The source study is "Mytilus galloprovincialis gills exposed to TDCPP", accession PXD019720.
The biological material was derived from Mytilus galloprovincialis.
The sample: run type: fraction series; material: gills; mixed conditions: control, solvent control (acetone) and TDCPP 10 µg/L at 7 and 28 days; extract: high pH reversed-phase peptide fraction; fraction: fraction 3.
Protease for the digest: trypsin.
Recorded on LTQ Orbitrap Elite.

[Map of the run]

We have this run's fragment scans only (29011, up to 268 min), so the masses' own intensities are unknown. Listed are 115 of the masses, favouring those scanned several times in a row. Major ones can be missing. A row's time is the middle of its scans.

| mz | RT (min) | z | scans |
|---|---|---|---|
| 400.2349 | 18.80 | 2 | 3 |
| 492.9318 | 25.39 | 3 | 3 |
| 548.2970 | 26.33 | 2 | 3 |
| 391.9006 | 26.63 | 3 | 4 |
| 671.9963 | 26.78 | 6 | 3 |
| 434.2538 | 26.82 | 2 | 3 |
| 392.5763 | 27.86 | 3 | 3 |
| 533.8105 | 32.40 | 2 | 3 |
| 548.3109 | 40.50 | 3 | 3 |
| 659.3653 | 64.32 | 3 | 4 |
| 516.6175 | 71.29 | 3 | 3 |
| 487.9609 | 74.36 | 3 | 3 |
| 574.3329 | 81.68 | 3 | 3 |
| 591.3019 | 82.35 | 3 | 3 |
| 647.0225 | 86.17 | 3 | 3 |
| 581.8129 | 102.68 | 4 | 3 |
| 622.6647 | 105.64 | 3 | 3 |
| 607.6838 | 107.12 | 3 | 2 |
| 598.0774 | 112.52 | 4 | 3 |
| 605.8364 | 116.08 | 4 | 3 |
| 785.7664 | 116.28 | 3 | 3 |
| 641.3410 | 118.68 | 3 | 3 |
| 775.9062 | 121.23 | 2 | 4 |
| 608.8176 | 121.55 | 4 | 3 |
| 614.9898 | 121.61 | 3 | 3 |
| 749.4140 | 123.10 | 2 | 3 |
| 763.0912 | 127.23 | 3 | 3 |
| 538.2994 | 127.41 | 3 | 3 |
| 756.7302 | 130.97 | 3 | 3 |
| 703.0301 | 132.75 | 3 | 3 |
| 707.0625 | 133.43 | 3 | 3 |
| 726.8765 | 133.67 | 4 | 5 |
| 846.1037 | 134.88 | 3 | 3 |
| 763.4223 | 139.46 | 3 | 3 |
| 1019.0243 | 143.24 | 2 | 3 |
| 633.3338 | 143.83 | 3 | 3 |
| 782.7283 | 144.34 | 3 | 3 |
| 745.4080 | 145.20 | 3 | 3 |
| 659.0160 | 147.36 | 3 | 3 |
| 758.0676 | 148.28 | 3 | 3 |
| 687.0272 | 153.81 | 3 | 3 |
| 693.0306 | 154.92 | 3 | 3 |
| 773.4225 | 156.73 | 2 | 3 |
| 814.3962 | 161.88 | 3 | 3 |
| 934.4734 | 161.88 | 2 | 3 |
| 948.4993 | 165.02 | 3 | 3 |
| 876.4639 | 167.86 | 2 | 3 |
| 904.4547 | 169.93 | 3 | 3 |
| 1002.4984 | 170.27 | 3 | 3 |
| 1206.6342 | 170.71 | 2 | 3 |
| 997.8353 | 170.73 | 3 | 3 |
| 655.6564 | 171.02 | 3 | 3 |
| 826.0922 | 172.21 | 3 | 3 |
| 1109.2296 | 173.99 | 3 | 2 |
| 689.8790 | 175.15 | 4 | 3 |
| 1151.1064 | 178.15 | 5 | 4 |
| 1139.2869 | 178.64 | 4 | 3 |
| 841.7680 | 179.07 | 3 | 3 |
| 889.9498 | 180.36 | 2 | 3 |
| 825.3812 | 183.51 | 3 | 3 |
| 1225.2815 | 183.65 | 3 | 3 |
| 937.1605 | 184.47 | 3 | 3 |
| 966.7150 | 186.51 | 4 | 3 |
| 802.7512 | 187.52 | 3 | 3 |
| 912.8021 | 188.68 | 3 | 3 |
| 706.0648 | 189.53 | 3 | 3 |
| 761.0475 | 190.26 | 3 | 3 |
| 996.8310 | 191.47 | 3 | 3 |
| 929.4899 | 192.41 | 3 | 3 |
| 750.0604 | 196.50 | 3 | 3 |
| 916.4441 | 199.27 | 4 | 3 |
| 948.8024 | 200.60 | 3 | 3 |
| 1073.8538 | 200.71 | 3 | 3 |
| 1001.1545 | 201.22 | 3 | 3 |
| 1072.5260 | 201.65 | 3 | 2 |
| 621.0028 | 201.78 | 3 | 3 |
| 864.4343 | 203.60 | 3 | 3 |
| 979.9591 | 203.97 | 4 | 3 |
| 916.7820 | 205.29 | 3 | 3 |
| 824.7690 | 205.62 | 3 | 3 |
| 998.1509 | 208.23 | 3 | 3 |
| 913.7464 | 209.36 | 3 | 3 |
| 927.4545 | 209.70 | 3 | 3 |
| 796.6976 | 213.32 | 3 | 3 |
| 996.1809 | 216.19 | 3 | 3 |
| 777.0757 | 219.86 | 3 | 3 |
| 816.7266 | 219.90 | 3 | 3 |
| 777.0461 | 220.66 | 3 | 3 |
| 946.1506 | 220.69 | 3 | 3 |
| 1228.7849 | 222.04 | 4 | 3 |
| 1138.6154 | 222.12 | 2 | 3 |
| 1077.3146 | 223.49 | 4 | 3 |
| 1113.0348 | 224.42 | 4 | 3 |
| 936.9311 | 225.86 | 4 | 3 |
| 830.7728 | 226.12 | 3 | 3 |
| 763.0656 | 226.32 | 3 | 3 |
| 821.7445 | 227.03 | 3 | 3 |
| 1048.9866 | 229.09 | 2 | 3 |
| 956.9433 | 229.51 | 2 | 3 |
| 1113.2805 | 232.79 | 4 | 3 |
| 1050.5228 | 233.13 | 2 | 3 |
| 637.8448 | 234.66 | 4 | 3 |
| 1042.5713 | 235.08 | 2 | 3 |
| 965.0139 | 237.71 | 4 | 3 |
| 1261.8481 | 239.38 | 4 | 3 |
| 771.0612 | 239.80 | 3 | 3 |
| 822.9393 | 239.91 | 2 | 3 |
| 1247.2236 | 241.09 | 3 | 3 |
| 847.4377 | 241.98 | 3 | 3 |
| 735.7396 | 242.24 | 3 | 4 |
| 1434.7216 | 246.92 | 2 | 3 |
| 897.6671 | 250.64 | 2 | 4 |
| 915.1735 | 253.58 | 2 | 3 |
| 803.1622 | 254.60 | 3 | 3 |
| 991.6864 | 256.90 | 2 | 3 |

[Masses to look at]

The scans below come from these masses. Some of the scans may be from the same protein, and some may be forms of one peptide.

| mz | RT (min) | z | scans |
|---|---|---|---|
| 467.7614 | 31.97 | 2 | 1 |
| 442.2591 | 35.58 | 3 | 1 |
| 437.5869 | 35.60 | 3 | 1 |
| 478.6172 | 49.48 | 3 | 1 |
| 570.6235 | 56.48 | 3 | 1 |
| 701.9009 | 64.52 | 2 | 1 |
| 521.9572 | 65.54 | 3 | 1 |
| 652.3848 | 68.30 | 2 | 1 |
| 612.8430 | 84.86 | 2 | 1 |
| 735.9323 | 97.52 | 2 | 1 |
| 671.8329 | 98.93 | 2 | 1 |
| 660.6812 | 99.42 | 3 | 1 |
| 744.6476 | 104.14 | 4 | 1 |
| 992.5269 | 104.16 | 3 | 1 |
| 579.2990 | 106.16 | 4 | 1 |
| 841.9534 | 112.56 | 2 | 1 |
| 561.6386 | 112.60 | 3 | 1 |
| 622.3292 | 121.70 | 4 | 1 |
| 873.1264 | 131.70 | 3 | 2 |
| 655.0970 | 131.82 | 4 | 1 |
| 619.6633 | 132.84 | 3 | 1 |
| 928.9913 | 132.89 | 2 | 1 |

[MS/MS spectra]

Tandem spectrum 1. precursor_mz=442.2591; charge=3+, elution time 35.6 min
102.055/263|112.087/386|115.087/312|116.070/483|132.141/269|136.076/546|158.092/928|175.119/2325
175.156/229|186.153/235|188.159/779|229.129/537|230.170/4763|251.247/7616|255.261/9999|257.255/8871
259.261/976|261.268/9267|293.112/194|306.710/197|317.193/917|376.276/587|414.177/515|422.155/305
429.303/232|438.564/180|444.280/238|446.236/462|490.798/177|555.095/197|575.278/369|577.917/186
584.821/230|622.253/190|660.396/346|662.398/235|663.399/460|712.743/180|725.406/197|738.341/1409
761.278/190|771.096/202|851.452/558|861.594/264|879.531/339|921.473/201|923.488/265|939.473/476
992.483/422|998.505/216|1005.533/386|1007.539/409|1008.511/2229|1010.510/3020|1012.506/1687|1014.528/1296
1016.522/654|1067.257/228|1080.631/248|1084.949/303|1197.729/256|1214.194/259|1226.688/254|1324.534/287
Match: (+229.16)-K(+229.16)YEEAAR, 0.90
From: Tropomyosin (P91958)
Peak identities:
cleaved tag	230.170
y1	175.119
y6	738.341
y1-NH3	158.092
y3	317.193
immonium Y	136.076
y2-NH3	229.129
y4	446.236
immonium R-NH3	112.087
y5	575.278
b3	879.531
immonium E	102.055

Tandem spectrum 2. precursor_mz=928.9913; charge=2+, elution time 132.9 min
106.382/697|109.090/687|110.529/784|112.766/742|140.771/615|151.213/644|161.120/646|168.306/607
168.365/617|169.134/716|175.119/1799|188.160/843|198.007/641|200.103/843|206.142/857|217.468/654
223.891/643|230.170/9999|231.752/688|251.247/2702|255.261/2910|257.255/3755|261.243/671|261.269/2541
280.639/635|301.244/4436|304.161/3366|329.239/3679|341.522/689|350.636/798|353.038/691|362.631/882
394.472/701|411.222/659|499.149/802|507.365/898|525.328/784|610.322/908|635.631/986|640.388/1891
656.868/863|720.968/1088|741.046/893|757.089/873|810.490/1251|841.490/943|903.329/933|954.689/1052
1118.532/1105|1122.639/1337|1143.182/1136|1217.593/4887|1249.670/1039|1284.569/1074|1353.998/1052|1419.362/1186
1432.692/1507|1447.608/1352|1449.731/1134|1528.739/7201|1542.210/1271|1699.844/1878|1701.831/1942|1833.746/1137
Match: (+229.16)-VPVDVAQAQVMADER, 0.90
From: Toll interacting protein (W5XU87)
Peak identities:
cleaved tag	230.170
y14	1528.739
y11	1217.593
a1	301.244
b1	329.239
y2	304.161
b4	640.388
y1	175.119
b6	810.490
y10	1118.532
internal-PVDVAQ	610.322
internal-PVDV	411.222

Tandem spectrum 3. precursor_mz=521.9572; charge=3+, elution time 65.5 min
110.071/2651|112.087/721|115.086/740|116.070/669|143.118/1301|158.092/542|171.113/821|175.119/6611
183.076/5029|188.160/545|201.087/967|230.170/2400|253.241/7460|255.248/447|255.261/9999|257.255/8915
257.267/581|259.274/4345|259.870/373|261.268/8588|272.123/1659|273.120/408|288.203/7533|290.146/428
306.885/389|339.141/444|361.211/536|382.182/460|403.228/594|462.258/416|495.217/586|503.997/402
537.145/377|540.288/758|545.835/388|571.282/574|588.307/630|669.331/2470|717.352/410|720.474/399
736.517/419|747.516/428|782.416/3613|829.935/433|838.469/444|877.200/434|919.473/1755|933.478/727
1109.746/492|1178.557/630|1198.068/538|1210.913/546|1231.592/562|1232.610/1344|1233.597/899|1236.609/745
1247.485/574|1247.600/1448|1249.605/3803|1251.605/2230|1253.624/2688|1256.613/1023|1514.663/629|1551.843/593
Match: (+229.16)-MEK(+229.16)ENALDR, 0.90
From: Tropomyosin (P91958)
Peak identities:
y1	175.119
cleaved tag	230.170
immonium R-NH3	112.087
y5	588.307
y3	403.228
y5-NH3	571.282
y1-NH3	158.092
b1	361.211
y2	290.146
a2	462.258
y6	717.352
y2-NH3	273.120

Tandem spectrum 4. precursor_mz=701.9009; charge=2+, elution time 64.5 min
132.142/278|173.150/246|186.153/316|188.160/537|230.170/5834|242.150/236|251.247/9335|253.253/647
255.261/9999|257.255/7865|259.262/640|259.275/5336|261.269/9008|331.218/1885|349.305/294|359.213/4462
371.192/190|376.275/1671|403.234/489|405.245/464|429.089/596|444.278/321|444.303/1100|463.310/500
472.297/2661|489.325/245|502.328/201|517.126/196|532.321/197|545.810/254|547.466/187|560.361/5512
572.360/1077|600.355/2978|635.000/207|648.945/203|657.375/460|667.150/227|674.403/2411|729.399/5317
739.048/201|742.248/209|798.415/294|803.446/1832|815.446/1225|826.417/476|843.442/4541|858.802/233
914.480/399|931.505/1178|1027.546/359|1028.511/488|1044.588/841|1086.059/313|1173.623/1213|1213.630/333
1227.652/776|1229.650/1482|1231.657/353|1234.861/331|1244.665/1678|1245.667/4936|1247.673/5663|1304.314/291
Match: (+229.16)-ELQENPSK(+229.16), 0.99
From: Protein dpy-30 homolog (MGAL_10B044508, A0A8B6BZA3)
Peak identities:
cleaved tag	230.170
y3	560.361
b4	729.399
b5	843.442
b1	359.213
b3	600.355
b2	472.297
y4	674.403
a1	331.218
y5	803.446
y1	376.275
a5	815.446
y6	931.505
a2	444.303
a3	572.360
y7	1044.588
y2	463.310
b5-NH3	826.417
y4-NH3	657.375
y6-NH3	914.480
internal-LQE	371.192

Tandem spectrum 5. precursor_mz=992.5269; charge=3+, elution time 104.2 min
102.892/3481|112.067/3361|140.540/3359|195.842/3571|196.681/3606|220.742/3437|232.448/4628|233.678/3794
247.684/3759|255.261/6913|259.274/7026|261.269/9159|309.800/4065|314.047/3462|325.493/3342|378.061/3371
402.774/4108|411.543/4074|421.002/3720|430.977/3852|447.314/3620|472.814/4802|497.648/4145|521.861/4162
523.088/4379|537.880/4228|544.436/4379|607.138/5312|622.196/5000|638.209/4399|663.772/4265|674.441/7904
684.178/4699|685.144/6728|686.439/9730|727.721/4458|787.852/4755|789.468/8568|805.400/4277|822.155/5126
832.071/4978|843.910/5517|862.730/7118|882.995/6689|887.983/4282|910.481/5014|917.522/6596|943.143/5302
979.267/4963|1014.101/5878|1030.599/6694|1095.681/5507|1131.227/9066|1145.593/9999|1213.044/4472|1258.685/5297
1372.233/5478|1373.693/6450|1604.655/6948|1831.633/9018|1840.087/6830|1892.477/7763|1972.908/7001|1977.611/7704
Match: K(+229.16)SIQTENDLDNTQTQLQDVQAK(+229.16), 0.90
From: Tropomyosin (P91958)
Peak identities:
b8	1145.593
b4	686.439
y5	789.468
y4	674.441
y7	1030.599
y6	917.522
b10	1373.693
b9	1258.685
y2	447.314

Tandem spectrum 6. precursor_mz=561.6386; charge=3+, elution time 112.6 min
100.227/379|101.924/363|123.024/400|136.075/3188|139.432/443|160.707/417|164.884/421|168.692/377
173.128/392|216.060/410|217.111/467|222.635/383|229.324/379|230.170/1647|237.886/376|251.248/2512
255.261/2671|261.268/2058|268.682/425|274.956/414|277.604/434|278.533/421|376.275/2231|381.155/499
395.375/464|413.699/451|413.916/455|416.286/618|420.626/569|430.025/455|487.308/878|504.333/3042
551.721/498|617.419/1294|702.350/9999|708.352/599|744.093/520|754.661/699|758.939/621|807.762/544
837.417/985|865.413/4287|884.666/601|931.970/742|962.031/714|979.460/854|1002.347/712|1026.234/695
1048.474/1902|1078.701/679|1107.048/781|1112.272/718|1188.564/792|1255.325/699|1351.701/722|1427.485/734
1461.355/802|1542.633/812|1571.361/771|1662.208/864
Match: (+229.16)-IEDDYNSLQK(+229.16), 0.99
From: Tropomyosin (P91958)
Peak identities:
b4	702.350
b5	865.413
immonium Y	136.075
y2	504.333
y1	376.275
b7-H2O	1048.474
cleaved tag	230.170
y3	617.419
a5	837.417
y2-NH3	487.308
b6	979.460

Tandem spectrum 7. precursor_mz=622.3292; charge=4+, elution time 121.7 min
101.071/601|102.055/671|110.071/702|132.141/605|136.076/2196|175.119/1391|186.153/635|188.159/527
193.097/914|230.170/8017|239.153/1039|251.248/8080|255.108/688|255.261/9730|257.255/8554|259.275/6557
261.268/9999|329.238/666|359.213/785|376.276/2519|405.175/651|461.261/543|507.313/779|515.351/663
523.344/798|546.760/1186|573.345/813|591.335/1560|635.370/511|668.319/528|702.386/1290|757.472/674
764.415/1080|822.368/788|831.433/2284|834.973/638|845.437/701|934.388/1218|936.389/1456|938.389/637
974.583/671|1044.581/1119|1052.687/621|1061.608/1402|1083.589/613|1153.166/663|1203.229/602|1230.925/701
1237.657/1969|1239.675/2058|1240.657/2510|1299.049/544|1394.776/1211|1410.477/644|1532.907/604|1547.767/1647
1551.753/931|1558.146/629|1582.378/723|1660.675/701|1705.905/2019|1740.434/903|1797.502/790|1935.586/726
Match: (+229.16)-VFDRDDN(+0.98)GYISAEELK(+229.16)R, 0.75
From: Sulfhydryl light chain (MGAL_10B062531, A0A8B6FVU8), if the peptide is right
Peak identities:
cleaved tag	230.170
immonium Y	136.076
b3	591.335
y7	1061.608
y1	175.119
y10	1394.776
b7++	546.760
y7-NH3	1044.581
b5-NH3	845.437
y4-NH3	757.472
immonium E	102.055
y6	974.583
b1	329.238
y2-NH3	515.351

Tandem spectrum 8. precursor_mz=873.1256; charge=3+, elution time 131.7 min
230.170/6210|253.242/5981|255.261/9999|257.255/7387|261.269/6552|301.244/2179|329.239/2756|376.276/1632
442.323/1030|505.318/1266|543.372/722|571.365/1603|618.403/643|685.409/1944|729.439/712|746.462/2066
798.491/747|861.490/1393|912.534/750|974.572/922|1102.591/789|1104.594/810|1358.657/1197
Match: (+229.16)-VLENLNC(+57.02)GNDERIDQLEK(+229.16), 0.99
From: Tropomyosin (P91958)
Peak identities:
cleaved tag	230.170
b1	329.239
a1	301.244
y4	746.462
b4	685.409
y1	376.276
b3	571.365
y5	861.490
y2	505.318
b10	1358.657
b2	442.323
y6	974.572
b6	912.534
b5	798.491
a3	543.372
y4-NH3	729.439
y3	618.403

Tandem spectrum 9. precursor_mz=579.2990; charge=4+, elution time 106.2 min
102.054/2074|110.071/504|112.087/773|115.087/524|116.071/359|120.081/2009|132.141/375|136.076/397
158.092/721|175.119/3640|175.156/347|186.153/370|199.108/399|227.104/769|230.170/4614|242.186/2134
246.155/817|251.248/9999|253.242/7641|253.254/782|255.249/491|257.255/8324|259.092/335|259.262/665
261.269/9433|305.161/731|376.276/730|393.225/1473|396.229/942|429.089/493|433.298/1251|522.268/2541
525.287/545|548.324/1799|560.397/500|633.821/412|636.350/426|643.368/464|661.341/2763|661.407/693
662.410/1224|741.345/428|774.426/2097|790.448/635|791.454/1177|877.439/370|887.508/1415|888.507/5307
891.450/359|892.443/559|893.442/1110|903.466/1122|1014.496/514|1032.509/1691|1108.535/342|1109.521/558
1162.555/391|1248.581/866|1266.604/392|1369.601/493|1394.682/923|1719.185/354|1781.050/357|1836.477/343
Match: (+229.16)-MK(+229.16)DTDSEEELREAFR, 0.65; else (+229.16)-MK(+229.16)DTDSEEEIREAFR, 0.35
Mass alone cannot separate the I and L versions.
From: Sulfhydryl light chain (MGAL_10B062531, A0A8B6FVU8)
Peak identities, assuming the first:
cleaved tag	230.170
y1	175.119
y5-NH3	661.341
y4	522.268
y6-NH3	774.426
immonium E	102.054
immonium F	120.081
y8-NH3	1032.509
y3	393.225
y6	791.454
y7-NH3	903.466
y6++	396.229
b8	1394.682
y10-NH3	1248.581
immonium R-NH3	112.087
y2-NH3	305.161
y1-NH3	158.092
b5++	525.287
y12++	741.345

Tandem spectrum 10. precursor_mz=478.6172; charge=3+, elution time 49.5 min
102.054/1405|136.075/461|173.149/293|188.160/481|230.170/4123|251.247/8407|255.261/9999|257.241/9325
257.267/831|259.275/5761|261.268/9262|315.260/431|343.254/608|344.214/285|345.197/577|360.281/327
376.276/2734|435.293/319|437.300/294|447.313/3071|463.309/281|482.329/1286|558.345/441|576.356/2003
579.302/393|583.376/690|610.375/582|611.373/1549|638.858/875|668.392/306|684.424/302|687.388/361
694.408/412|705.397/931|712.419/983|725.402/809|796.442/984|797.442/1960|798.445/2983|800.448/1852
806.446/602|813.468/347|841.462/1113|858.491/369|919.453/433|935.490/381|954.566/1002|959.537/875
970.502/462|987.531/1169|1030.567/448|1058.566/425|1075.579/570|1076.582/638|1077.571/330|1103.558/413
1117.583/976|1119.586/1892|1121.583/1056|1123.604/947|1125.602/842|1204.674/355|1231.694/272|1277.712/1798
Match: (+229.16)-LRETEEAK(+229.16), 0.99
From: Tropomyosin (P91958)
Peak identities:
cleaved tag	230.170
y2	447.313
y1	376.276
y3	576.356
b3-NH3	611.373
immonium E	102.054
b2-NH3	482.329
b6	987.531
b5-NH3	841.462
b4-NH3	712.419
y4	705.397
a6	959.537
b1	343.254
y5	806.446
b6-NH3	970.502
a7	1030.567
y3-H2O	558.345
a1	315.260
b7	1058.566
y6	935.490
b5	858.491
y4-H2O	687.388

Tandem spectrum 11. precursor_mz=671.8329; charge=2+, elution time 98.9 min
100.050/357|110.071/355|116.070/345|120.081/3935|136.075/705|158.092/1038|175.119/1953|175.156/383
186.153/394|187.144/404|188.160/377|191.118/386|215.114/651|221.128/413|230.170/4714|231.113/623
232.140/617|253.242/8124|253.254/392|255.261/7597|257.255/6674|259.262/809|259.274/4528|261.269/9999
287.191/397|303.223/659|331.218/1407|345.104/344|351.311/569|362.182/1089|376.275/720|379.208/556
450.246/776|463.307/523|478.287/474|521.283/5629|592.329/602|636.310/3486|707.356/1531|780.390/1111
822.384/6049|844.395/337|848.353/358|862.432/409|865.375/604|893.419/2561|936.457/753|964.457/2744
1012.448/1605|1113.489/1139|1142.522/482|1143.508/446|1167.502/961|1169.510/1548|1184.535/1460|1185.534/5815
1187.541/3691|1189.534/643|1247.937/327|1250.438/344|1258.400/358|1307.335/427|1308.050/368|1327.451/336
Match: (+229.16)-TFNDDAAFGR, 0.99
From: Arachidonate 5-lipoxygenase (MGAL_10B037563, A0A8B6EVT8)
Peak identities:
b5	822.384
y5	521.283
cleaved tag	230.170
immonium F	120.081
y6	636.310
b7	964.457
b6	893.419
y1	175.119
y9	1012.448
b4	707.356
b1	331.218
y3-NH3	362.182
y1-NH3	158.092
y4	450.246
a7	936.457
a1	303.223
y2-NH3	215.114
y2	232.140
y8	865.375
b3	592.329
y3	379.208
b2	478.287
y8-NH3	848.353
internal-NDD	345.104

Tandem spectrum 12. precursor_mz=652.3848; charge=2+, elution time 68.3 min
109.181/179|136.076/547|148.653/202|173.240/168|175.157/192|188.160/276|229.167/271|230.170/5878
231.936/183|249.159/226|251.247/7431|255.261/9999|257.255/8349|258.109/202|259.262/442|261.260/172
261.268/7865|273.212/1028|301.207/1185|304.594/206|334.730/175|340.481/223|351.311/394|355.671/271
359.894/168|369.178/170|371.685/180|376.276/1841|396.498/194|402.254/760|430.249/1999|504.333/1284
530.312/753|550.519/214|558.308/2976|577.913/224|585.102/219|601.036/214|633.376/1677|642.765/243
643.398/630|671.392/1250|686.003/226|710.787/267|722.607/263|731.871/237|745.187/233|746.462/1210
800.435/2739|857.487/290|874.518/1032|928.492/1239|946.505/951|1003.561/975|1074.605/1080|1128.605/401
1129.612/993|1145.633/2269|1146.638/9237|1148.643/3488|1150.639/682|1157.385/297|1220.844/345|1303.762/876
Match: (+229.16)-AEQLEQK(+229.16), 0.99
From: Tropomyosin (P91958)
Peak identities:
cleaved tag	230.170
b3	558.308
b5	800.435
b2	430.249
y1	376.276
y3	633.376
y2	504.333
b4	671.392
b6	928.492
y4	746.462
b1	301.207
y5	874.518
a1	273.212
y6	1003.561
parent	1303.762
a2	402.254
a3	530.312
a4	643.398
y5-NH3	857.487

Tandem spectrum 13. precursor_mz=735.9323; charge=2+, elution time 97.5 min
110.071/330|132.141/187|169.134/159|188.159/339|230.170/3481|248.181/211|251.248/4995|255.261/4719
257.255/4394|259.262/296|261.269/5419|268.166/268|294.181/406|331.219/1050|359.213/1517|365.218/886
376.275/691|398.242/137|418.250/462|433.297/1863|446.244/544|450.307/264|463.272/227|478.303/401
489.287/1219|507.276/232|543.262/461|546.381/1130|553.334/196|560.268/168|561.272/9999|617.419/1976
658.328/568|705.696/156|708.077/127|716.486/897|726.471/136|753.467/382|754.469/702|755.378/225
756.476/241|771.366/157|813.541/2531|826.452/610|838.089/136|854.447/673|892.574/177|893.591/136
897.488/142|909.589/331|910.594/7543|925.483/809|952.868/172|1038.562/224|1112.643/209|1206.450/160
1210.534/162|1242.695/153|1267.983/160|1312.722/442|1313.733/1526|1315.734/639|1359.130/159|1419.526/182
Match: (+229.16)-ESDPPVALGK(+229.16), 0.99
From: Protein disulfide-isomerase (MGAL_10B042352, A0A8B6BL85)
Peak identities:
b3	561.272
y7	910.594
cleaved tag	230.170
y6	813.541
y4	617.419
y2	433.297
b1	359.213
y3	546.381
a1	331.219
y5	716.486
internal-PPVA	365.218
b7	925.483
y1	376.275
b6	854.447
a6	826.452
b4	658.328
b2	446.244
a2	418.250
b3-H2O	543.262
internal-PPV	294.181
internal-PPVAL	478.303
internal-PVA	268.166
b5	755.378
b8	1038.562
y9	1112.643
a7	897.488

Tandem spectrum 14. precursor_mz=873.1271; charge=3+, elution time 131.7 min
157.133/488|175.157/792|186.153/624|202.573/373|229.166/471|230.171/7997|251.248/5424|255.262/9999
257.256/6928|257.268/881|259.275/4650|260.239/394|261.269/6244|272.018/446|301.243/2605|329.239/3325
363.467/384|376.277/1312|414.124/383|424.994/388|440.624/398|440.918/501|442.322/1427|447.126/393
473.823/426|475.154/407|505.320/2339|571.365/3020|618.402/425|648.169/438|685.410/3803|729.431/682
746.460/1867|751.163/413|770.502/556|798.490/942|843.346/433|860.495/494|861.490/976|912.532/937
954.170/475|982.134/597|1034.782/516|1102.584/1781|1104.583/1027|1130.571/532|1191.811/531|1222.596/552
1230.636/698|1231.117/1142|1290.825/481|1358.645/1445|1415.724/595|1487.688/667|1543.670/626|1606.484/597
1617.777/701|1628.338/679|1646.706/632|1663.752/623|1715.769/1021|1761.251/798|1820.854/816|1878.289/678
Same precursor as scan 8 and at about the same time. Recurring here: that scan's b5, b6, b10, y1, y2, y3, y4 and y5.
Match: (+229.16)-VLENLNC(+57.02)GNDERIDQLEK(+229.16), 0.99
From: Tropomyosin (P91958)
Peak identities:
cleaved tag	230.171
b4	685.410
b1	329.239
b3	571.365
a1	301.243
y2	505.320
y4	746.460
b10	1358.645
b2	442.322
y1	376.277
y5	861.490
b5	798.490
b6	912.532
y4-NH3	729.431
b11	1487.688
a5	770.502
y3	618.402
internal-C(+57.02)GND	447.126

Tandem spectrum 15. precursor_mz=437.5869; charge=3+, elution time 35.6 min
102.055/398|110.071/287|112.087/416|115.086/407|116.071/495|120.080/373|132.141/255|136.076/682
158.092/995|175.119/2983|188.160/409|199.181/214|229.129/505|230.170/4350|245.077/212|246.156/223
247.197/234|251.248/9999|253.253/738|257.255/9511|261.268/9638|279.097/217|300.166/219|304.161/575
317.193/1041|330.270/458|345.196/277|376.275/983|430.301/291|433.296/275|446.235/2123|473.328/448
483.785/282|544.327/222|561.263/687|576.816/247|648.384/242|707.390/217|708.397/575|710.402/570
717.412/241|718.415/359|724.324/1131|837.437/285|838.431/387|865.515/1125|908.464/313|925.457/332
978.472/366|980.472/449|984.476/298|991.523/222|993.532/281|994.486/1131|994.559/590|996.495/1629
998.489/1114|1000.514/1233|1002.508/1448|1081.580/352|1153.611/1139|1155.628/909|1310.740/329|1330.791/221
Match: (+229.16)-K(+229.16)YDEAAR, 0.99
From: a variant or close relative of Tropomyosin (P91958)
Peak identities:
cleaved tag	230.170
y1	175.119
y4	446.235
y6	724.324
b3	865.515
y3	317.193
y1-NH3	158.092
y5	561.263
immonium Y	136.076
b4	994.559
y2-NH3	229.129
immonium R-NH3	112.087
immonium E	102.055
parent	1310.740
y2	246.156
y3-NH3	300.166

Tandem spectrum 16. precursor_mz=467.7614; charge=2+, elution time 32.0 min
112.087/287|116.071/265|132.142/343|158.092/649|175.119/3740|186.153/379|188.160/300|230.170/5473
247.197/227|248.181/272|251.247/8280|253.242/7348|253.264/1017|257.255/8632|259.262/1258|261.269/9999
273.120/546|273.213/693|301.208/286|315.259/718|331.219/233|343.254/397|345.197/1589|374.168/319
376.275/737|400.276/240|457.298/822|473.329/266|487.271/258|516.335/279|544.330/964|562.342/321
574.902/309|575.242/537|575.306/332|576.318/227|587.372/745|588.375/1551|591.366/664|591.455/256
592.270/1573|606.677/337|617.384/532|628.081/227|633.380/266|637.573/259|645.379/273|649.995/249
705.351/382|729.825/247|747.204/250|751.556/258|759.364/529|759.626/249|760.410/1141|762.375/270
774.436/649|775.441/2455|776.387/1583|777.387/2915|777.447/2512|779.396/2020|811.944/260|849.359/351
Match: (+229.16)-IGGSTDR, 0.90
From: Dolichyl-diphosphooligosaccharide--protein glycosyltransferase subunit STT3A (MGAL_10B015109, A0A8B6H044)
Peak identities:
cleaved tag	230.170
y1	175.119
y6	592.270
b6	760.410
b4	544.330
b3	457.298
a1	315.259
y1-NH3	158.092
y2-NH3	273.120
y6-NH3	575.242
a5	617.384
b1	343.254
y3-NH3	374.168
immonium R-NH3	112.087
a4	516.335
b5	645.379
b2	400.276

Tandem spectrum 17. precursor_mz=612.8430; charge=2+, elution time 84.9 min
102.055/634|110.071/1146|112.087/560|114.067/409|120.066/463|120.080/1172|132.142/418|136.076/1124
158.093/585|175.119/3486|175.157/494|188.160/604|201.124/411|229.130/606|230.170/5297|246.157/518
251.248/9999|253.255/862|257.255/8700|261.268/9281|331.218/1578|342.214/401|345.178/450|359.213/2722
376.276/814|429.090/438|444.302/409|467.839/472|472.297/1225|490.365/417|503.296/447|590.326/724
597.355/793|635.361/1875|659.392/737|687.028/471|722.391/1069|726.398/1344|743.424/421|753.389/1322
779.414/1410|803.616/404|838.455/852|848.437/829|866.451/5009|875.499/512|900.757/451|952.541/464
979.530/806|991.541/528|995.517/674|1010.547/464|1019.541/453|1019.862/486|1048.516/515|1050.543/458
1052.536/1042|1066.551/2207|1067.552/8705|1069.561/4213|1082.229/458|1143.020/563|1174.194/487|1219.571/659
Match: (+229.16)-EIYSGSLAR, 0.99
From: Tight junction protein 1 (MGAL_10B026395, A0A8B6GNZ5)
Peak identities:
cleaved tag	230.170
b6	866.451
y1	175.119
b1	359.213
b3	635.361
a1	331.218
b5	779.414
y7	753.389
b2	472.297
immonium Y	136.076
b4	722.391
a6	838.455
b6-H2O	848.437
b7	979.530
y6	590.326
immonium E	102.055
y2-NH3	229.130
y1-NH3	158.093
immonium R-NH3	112.087
y2	246.157
internal-SGSL	345.178
y5	503.296
a2	444.302
y3-NH3	342.214

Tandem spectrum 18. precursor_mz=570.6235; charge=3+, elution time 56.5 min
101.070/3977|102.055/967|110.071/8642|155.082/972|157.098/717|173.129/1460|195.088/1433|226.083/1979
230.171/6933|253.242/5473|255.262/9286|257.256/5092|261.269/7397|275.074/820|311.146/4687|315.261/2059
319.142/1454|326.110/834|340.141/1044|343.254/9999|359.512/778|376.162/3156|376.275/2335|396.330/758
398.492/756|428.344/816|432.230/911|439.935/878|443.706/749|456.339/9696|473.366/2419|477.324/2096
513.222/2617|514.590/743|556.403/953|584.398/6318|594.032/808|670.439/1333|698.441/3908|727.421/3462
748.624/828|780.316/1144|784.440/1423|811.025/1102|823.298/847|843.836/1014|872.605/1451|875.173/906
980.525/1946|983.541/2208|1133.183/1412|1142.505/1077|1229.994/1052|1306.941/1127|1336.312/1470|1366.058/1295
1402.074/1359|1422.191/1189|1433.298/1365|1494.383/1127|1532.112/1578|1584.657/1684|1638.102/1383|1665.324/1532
Match: (+229.16)-LLQNQNEQHGYH, 0.99
From: Uncharacterized protein (MGAL_10B086313, A0A8B6H7L9)
Peak identities:
b1	343.254
b2	456.339
immonium H	110.071
cleaved tag	230.171
b3	584.398
immonium Q	101.070
b4	698.441
y3	376.162
y4	513.222
a1	315.261
y2	319.142
immonium E	102.055
a3	556.403
a2	428.344

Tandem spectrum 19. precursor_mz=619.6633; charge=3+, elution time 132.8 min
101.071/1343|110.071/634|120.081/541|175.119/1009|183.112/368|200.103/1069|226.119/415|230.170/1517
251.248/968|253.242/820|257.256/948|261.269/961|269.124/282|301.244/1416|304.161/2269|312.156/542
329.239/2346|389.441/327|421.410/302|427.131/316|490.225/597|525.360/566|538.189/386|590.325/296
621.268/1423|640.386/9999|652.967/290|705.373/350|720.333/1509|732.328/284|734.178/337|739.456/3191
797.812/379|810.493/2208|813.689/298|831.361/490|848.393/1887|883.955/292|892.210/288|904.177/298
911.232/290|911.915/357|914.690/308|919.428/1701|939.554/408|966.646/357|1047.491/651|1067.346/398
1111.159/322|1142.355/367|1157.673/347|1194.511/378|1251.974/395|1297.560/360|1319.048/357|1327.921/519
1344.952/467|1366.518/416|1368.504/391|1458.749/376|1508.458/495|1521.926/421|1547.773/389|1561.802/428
The same neutral mass as scan 2, in a different charge state and at about the same time. Recurring here: scan 2's b1, b4, b6, y1 and y2.
Match: (+229.16)-VPVDVAQAQVMADER, 0.99
From: Toll interacting protein (W5XU87)
Peak identities:
b4	640.386
b5	739.456
b1	329.239
y2	304.161
b6	810.493
y7	848.393
y8	919.428
cleaved tag	230.170
y6	720.333
y5	621.268
a1	301.244
immonium Q	101.071
internal-AQ	200.103
y1	175.119
y9	1047.491
y4	490.225
b3	525.360
internal-PVD	312.156
y7-NH3	831.361

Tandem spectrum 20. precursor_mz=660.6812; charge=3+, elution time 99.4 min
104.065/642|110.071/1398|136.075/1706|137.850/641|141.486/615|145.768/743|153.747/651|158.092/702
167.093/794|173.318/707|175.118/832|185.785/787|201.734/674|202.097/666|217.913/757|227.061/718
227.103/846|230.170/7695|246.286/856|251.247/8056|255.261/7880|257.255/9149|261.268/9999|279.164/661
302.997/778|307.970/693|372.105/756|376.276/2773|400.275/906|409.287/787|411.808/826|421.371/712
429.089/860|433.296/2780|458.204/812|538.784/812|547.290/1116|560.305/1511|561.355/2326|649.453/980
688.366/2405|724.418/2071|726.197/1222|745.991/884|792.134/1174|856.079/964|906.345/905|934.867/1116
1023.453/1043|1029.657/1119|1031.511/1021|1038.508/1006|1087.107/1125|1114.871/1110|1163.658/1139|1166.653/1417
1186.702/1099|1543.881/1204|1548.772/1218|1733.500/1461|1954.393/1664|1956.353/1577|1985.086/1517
Match: (+229.16)-VAC(+57.02)QIDNPEYQGK(+229.16), 0.95
From: Tetratricopeptide repeat protein 30 (MGAL_10B014337, A0A8B6CPP5)
Peak identities:
cleaved tag	230.170
y2	433.296
y1	376.276
b4	688.366
y3	561.355
y4	724.418
immonium Y	136.075
b3	560.305
b2	400.275

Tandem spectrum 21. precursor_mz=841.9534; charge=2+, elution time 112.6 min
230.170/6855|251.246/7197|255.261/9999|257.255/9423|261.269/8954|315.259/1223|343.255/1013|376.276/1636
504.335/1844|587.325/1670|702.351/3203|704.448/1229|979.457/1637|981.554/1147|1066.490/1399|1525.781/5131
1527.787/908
Same neutral mass as scan 6, in a different charge state and at about the same time. Recurring here: that scan's b4, b6, y1 and y2.
Match: (+229.16)-IEDDYNSLQK(+229.16), 0.99
From: Tropomyosin (P91958)
Peak identities:
cleaved tag	230.170
b4	702.351
y2	504.335
b3	587.325
b6	979.457
y1	376.276
b7	1066.490
y4	704.448
a1	315.259
y6	981.554
b1	343.255

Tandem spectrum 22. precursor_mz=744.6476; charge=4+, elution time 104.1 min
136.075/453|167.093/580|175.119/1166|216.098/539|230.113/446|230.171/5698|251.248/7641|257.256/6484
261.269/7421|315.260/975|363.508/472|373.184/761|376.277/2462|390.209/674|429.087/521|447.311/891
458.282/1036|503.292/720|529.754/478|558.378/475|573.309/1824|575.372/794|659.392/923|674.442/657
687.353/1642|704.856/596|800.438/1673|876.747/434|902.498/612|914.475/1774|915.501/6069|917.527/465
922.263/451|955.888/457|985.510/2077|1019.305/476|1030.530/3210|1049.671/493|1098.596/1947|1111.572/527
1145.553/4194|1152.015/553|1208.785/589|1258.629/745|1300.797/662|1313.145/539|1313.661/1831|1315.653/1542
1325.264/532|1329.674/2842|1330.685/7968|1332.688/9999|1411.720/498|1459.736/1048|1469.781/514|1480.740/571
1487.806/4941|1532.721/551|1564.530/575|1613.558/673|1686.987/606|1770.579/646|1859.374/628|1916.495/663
The same neutral mass as scan 5, in a different charge state and at about the same time. Recurring here: scan 5's y2, y4 and y6.
Match: K(+229.16)SIQTENDLDNTQTQLQDVQAK(+229.16), 0.60; else (+229.16)-KSIQTENDLDNTQTQLQDVQAK(+229.16), 0.30
Same sequence; the site is what is uncertain.
From: Tropomyosin (P91958)
Peak identities, assuming the first:
cleaved tag	230.171
y18++	1145.553
y16++	1030.530
y1	376.277
b8++	573.309
b10++	687.353
y2	447.311
y3	575.372
y4	674.442
b3	558.378
y6	917.527

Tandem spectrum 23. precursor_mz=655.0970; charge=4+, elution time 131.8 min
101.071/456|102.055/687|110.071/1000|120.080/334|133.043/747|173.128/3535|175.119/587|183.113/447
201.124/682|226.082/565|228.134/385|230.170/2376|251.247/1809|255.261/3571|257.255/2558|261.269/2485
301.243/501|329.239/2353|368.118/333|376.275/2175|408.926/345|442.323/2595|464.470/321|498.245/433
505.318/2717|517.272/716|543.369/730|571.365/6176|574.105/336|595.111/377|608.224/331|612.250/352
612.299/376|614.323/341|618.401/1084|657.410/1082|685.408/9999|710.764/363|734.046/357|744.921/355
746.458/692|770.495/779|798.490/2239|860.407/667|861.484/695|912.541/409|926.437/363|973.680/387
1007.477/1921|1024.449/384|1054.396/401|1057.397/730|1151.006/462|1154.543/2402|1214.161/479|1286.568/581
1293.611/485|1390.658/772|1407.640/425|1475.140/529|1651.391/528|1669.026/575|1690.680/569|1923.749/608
The same neutral mass as scan 14, in a different charge state and at about the same time. Shared peaks include scan 14's b4, b5, b6, y1, y2, y3, y4 and y5.
Match: (+229.16)-VLENLNC(+57.02)GNDERIDQLEK(+229.16), 0.99
From: Tropomyosin (P91958)
Peak identities:
b4	685.408
b3	571.365
y2	505.318
b2	442.323
cleaved tag	230.170
b1	329.239
b5	798.490
y1	376.275
y3	618.401
a4	657.410
a5	770.495
immonium C(cam)	133.043
a3	543.369
y5	861.484
y4	746.458
immonium E	102.055
a1	301.243
immonium Q	101.071
b6	912.541
internal-NL	228.134

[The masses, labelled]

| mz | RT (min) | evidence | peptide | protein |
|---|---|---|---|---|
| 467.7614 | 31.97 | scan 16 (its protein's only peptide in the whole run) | (+229.16)-IGGSTDR | Dolichyl-diphosphooligosaccharide--protein glycosyltransferase subunit STT3A (A0A8B6H044) (rests on one peptide) |
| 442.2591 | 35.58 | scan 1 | (+229.16)-K(+229.16)YEEAAR | Tropomyosin (P91958) |
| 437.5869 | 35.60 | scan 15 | (+229.16)-K(+229.16)YDEAAR | a variant or close relative of Tropomyosin (P91958) |
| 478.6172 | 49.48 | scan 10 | (+229.16)-LRETEEAK(+229.16) | Tropomyosin (P91958) |
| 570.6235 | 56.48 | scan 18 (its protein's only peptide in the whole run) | (+229.16)-LLQNQNEQHGYH | Uncharacterized protein (A0A8B6H7L9) (rests on one peptide) |
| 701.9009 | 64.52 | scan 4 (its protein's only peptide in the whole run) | (+229.16)-ELQENPSK(+229.16) | Protein dpy-30 homolog (A0A8B6BZA3) (rests on one peptide) |
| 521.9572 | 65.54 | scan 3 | (+229.16)-MEK(+229.16)ENALDR | Tropomyosin (P91958) |
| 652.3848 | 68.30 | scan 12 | (+229.16)-AEQLEQK(+229.16) | Tropomyosin (P91958) |
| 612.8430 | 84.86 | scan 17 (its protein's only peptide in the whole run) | (+229.16)-EIYSGSLAR | Tight junction protein 1 (A0A8B6GNZ5) (rests on one peptide) |
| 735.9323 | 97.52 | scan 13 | (+229.16)-ESDPPVALGK(+229.16) | Protein disulfide-isomerase (A0A8B6BL85) |
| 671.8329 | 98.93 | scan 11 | (+229.16)-TFNDDAAFGR | Arachidonate 5-lipoxygenase (A0A8B6EVT8) |
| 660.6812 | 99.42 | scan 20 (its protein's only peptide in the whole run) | (+229.16)-VAC(+57.02)QIDNPEYQGK(+229.16) | Tetratricopeptide repeat protein 30 (A0A8B6CPP5) (rests on one peptide) |
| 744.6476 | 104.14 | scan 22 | K(+229.16)SIQTENDLDNTQTQLQDVQAK(+229.16) (site uncertain) | Tropomyosin (P91958) |
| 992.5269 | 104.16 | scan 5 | K(+229.16)SIQTENDLDNTQTQLQDVQAK(+229.16) | Tropomyosin (P91958) |
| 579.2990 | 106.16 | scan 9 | (+229.16)-MK(+229.16)DTDSEEELREAFR (I or L uncertain) | Sulfhydryl light chain (A0A8B6FVU8) |
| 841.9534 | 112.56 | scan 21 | (+229.16)-IEDDYNSLQK(+229.16) | Tropomyosin (P91958) |
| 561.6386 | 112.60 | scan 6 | (+229.16)-IEDDYNSLQK(+229.16) | Tropomyosin (P91958) |
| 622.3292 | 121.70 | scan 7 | (+229.16)-VFDRDDN(+0.98)GYISAEELK(+229.16)R (uncertain) | Sulfhydryl light chain (A0A8B6FVU8), if the peptide is right |
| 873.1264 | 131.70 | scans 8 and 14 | (+229.16)-VLENLNC(+57.02)GNDERIDQLEK(+229.16) | Tropomyosin (P91958) |
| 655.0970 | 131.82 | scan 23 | (+229.16)-VLENLNC(+57.02)GNDERIDQLEK(+229.16) | Tropomyosin (P91958) |
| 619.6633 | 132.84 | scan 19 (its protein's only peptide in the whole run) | (+229.16)-VPVDVAQAQVMADER | Toll interacting protein (W5XU87) (rests on one peptide) |
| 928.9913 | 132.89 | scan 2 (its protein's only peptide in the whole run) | (+229.16)-VPVDVAQAQVMADER | Toll interacting protein (W5XU87) (rests on one peptide) |

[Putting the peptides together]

- Scans 1, 3, 5, 6, 8, 10, 12, 14, 15, 21, 22 and 23: 8 peptides of Tropomyosin (P91958) or of its close relatives.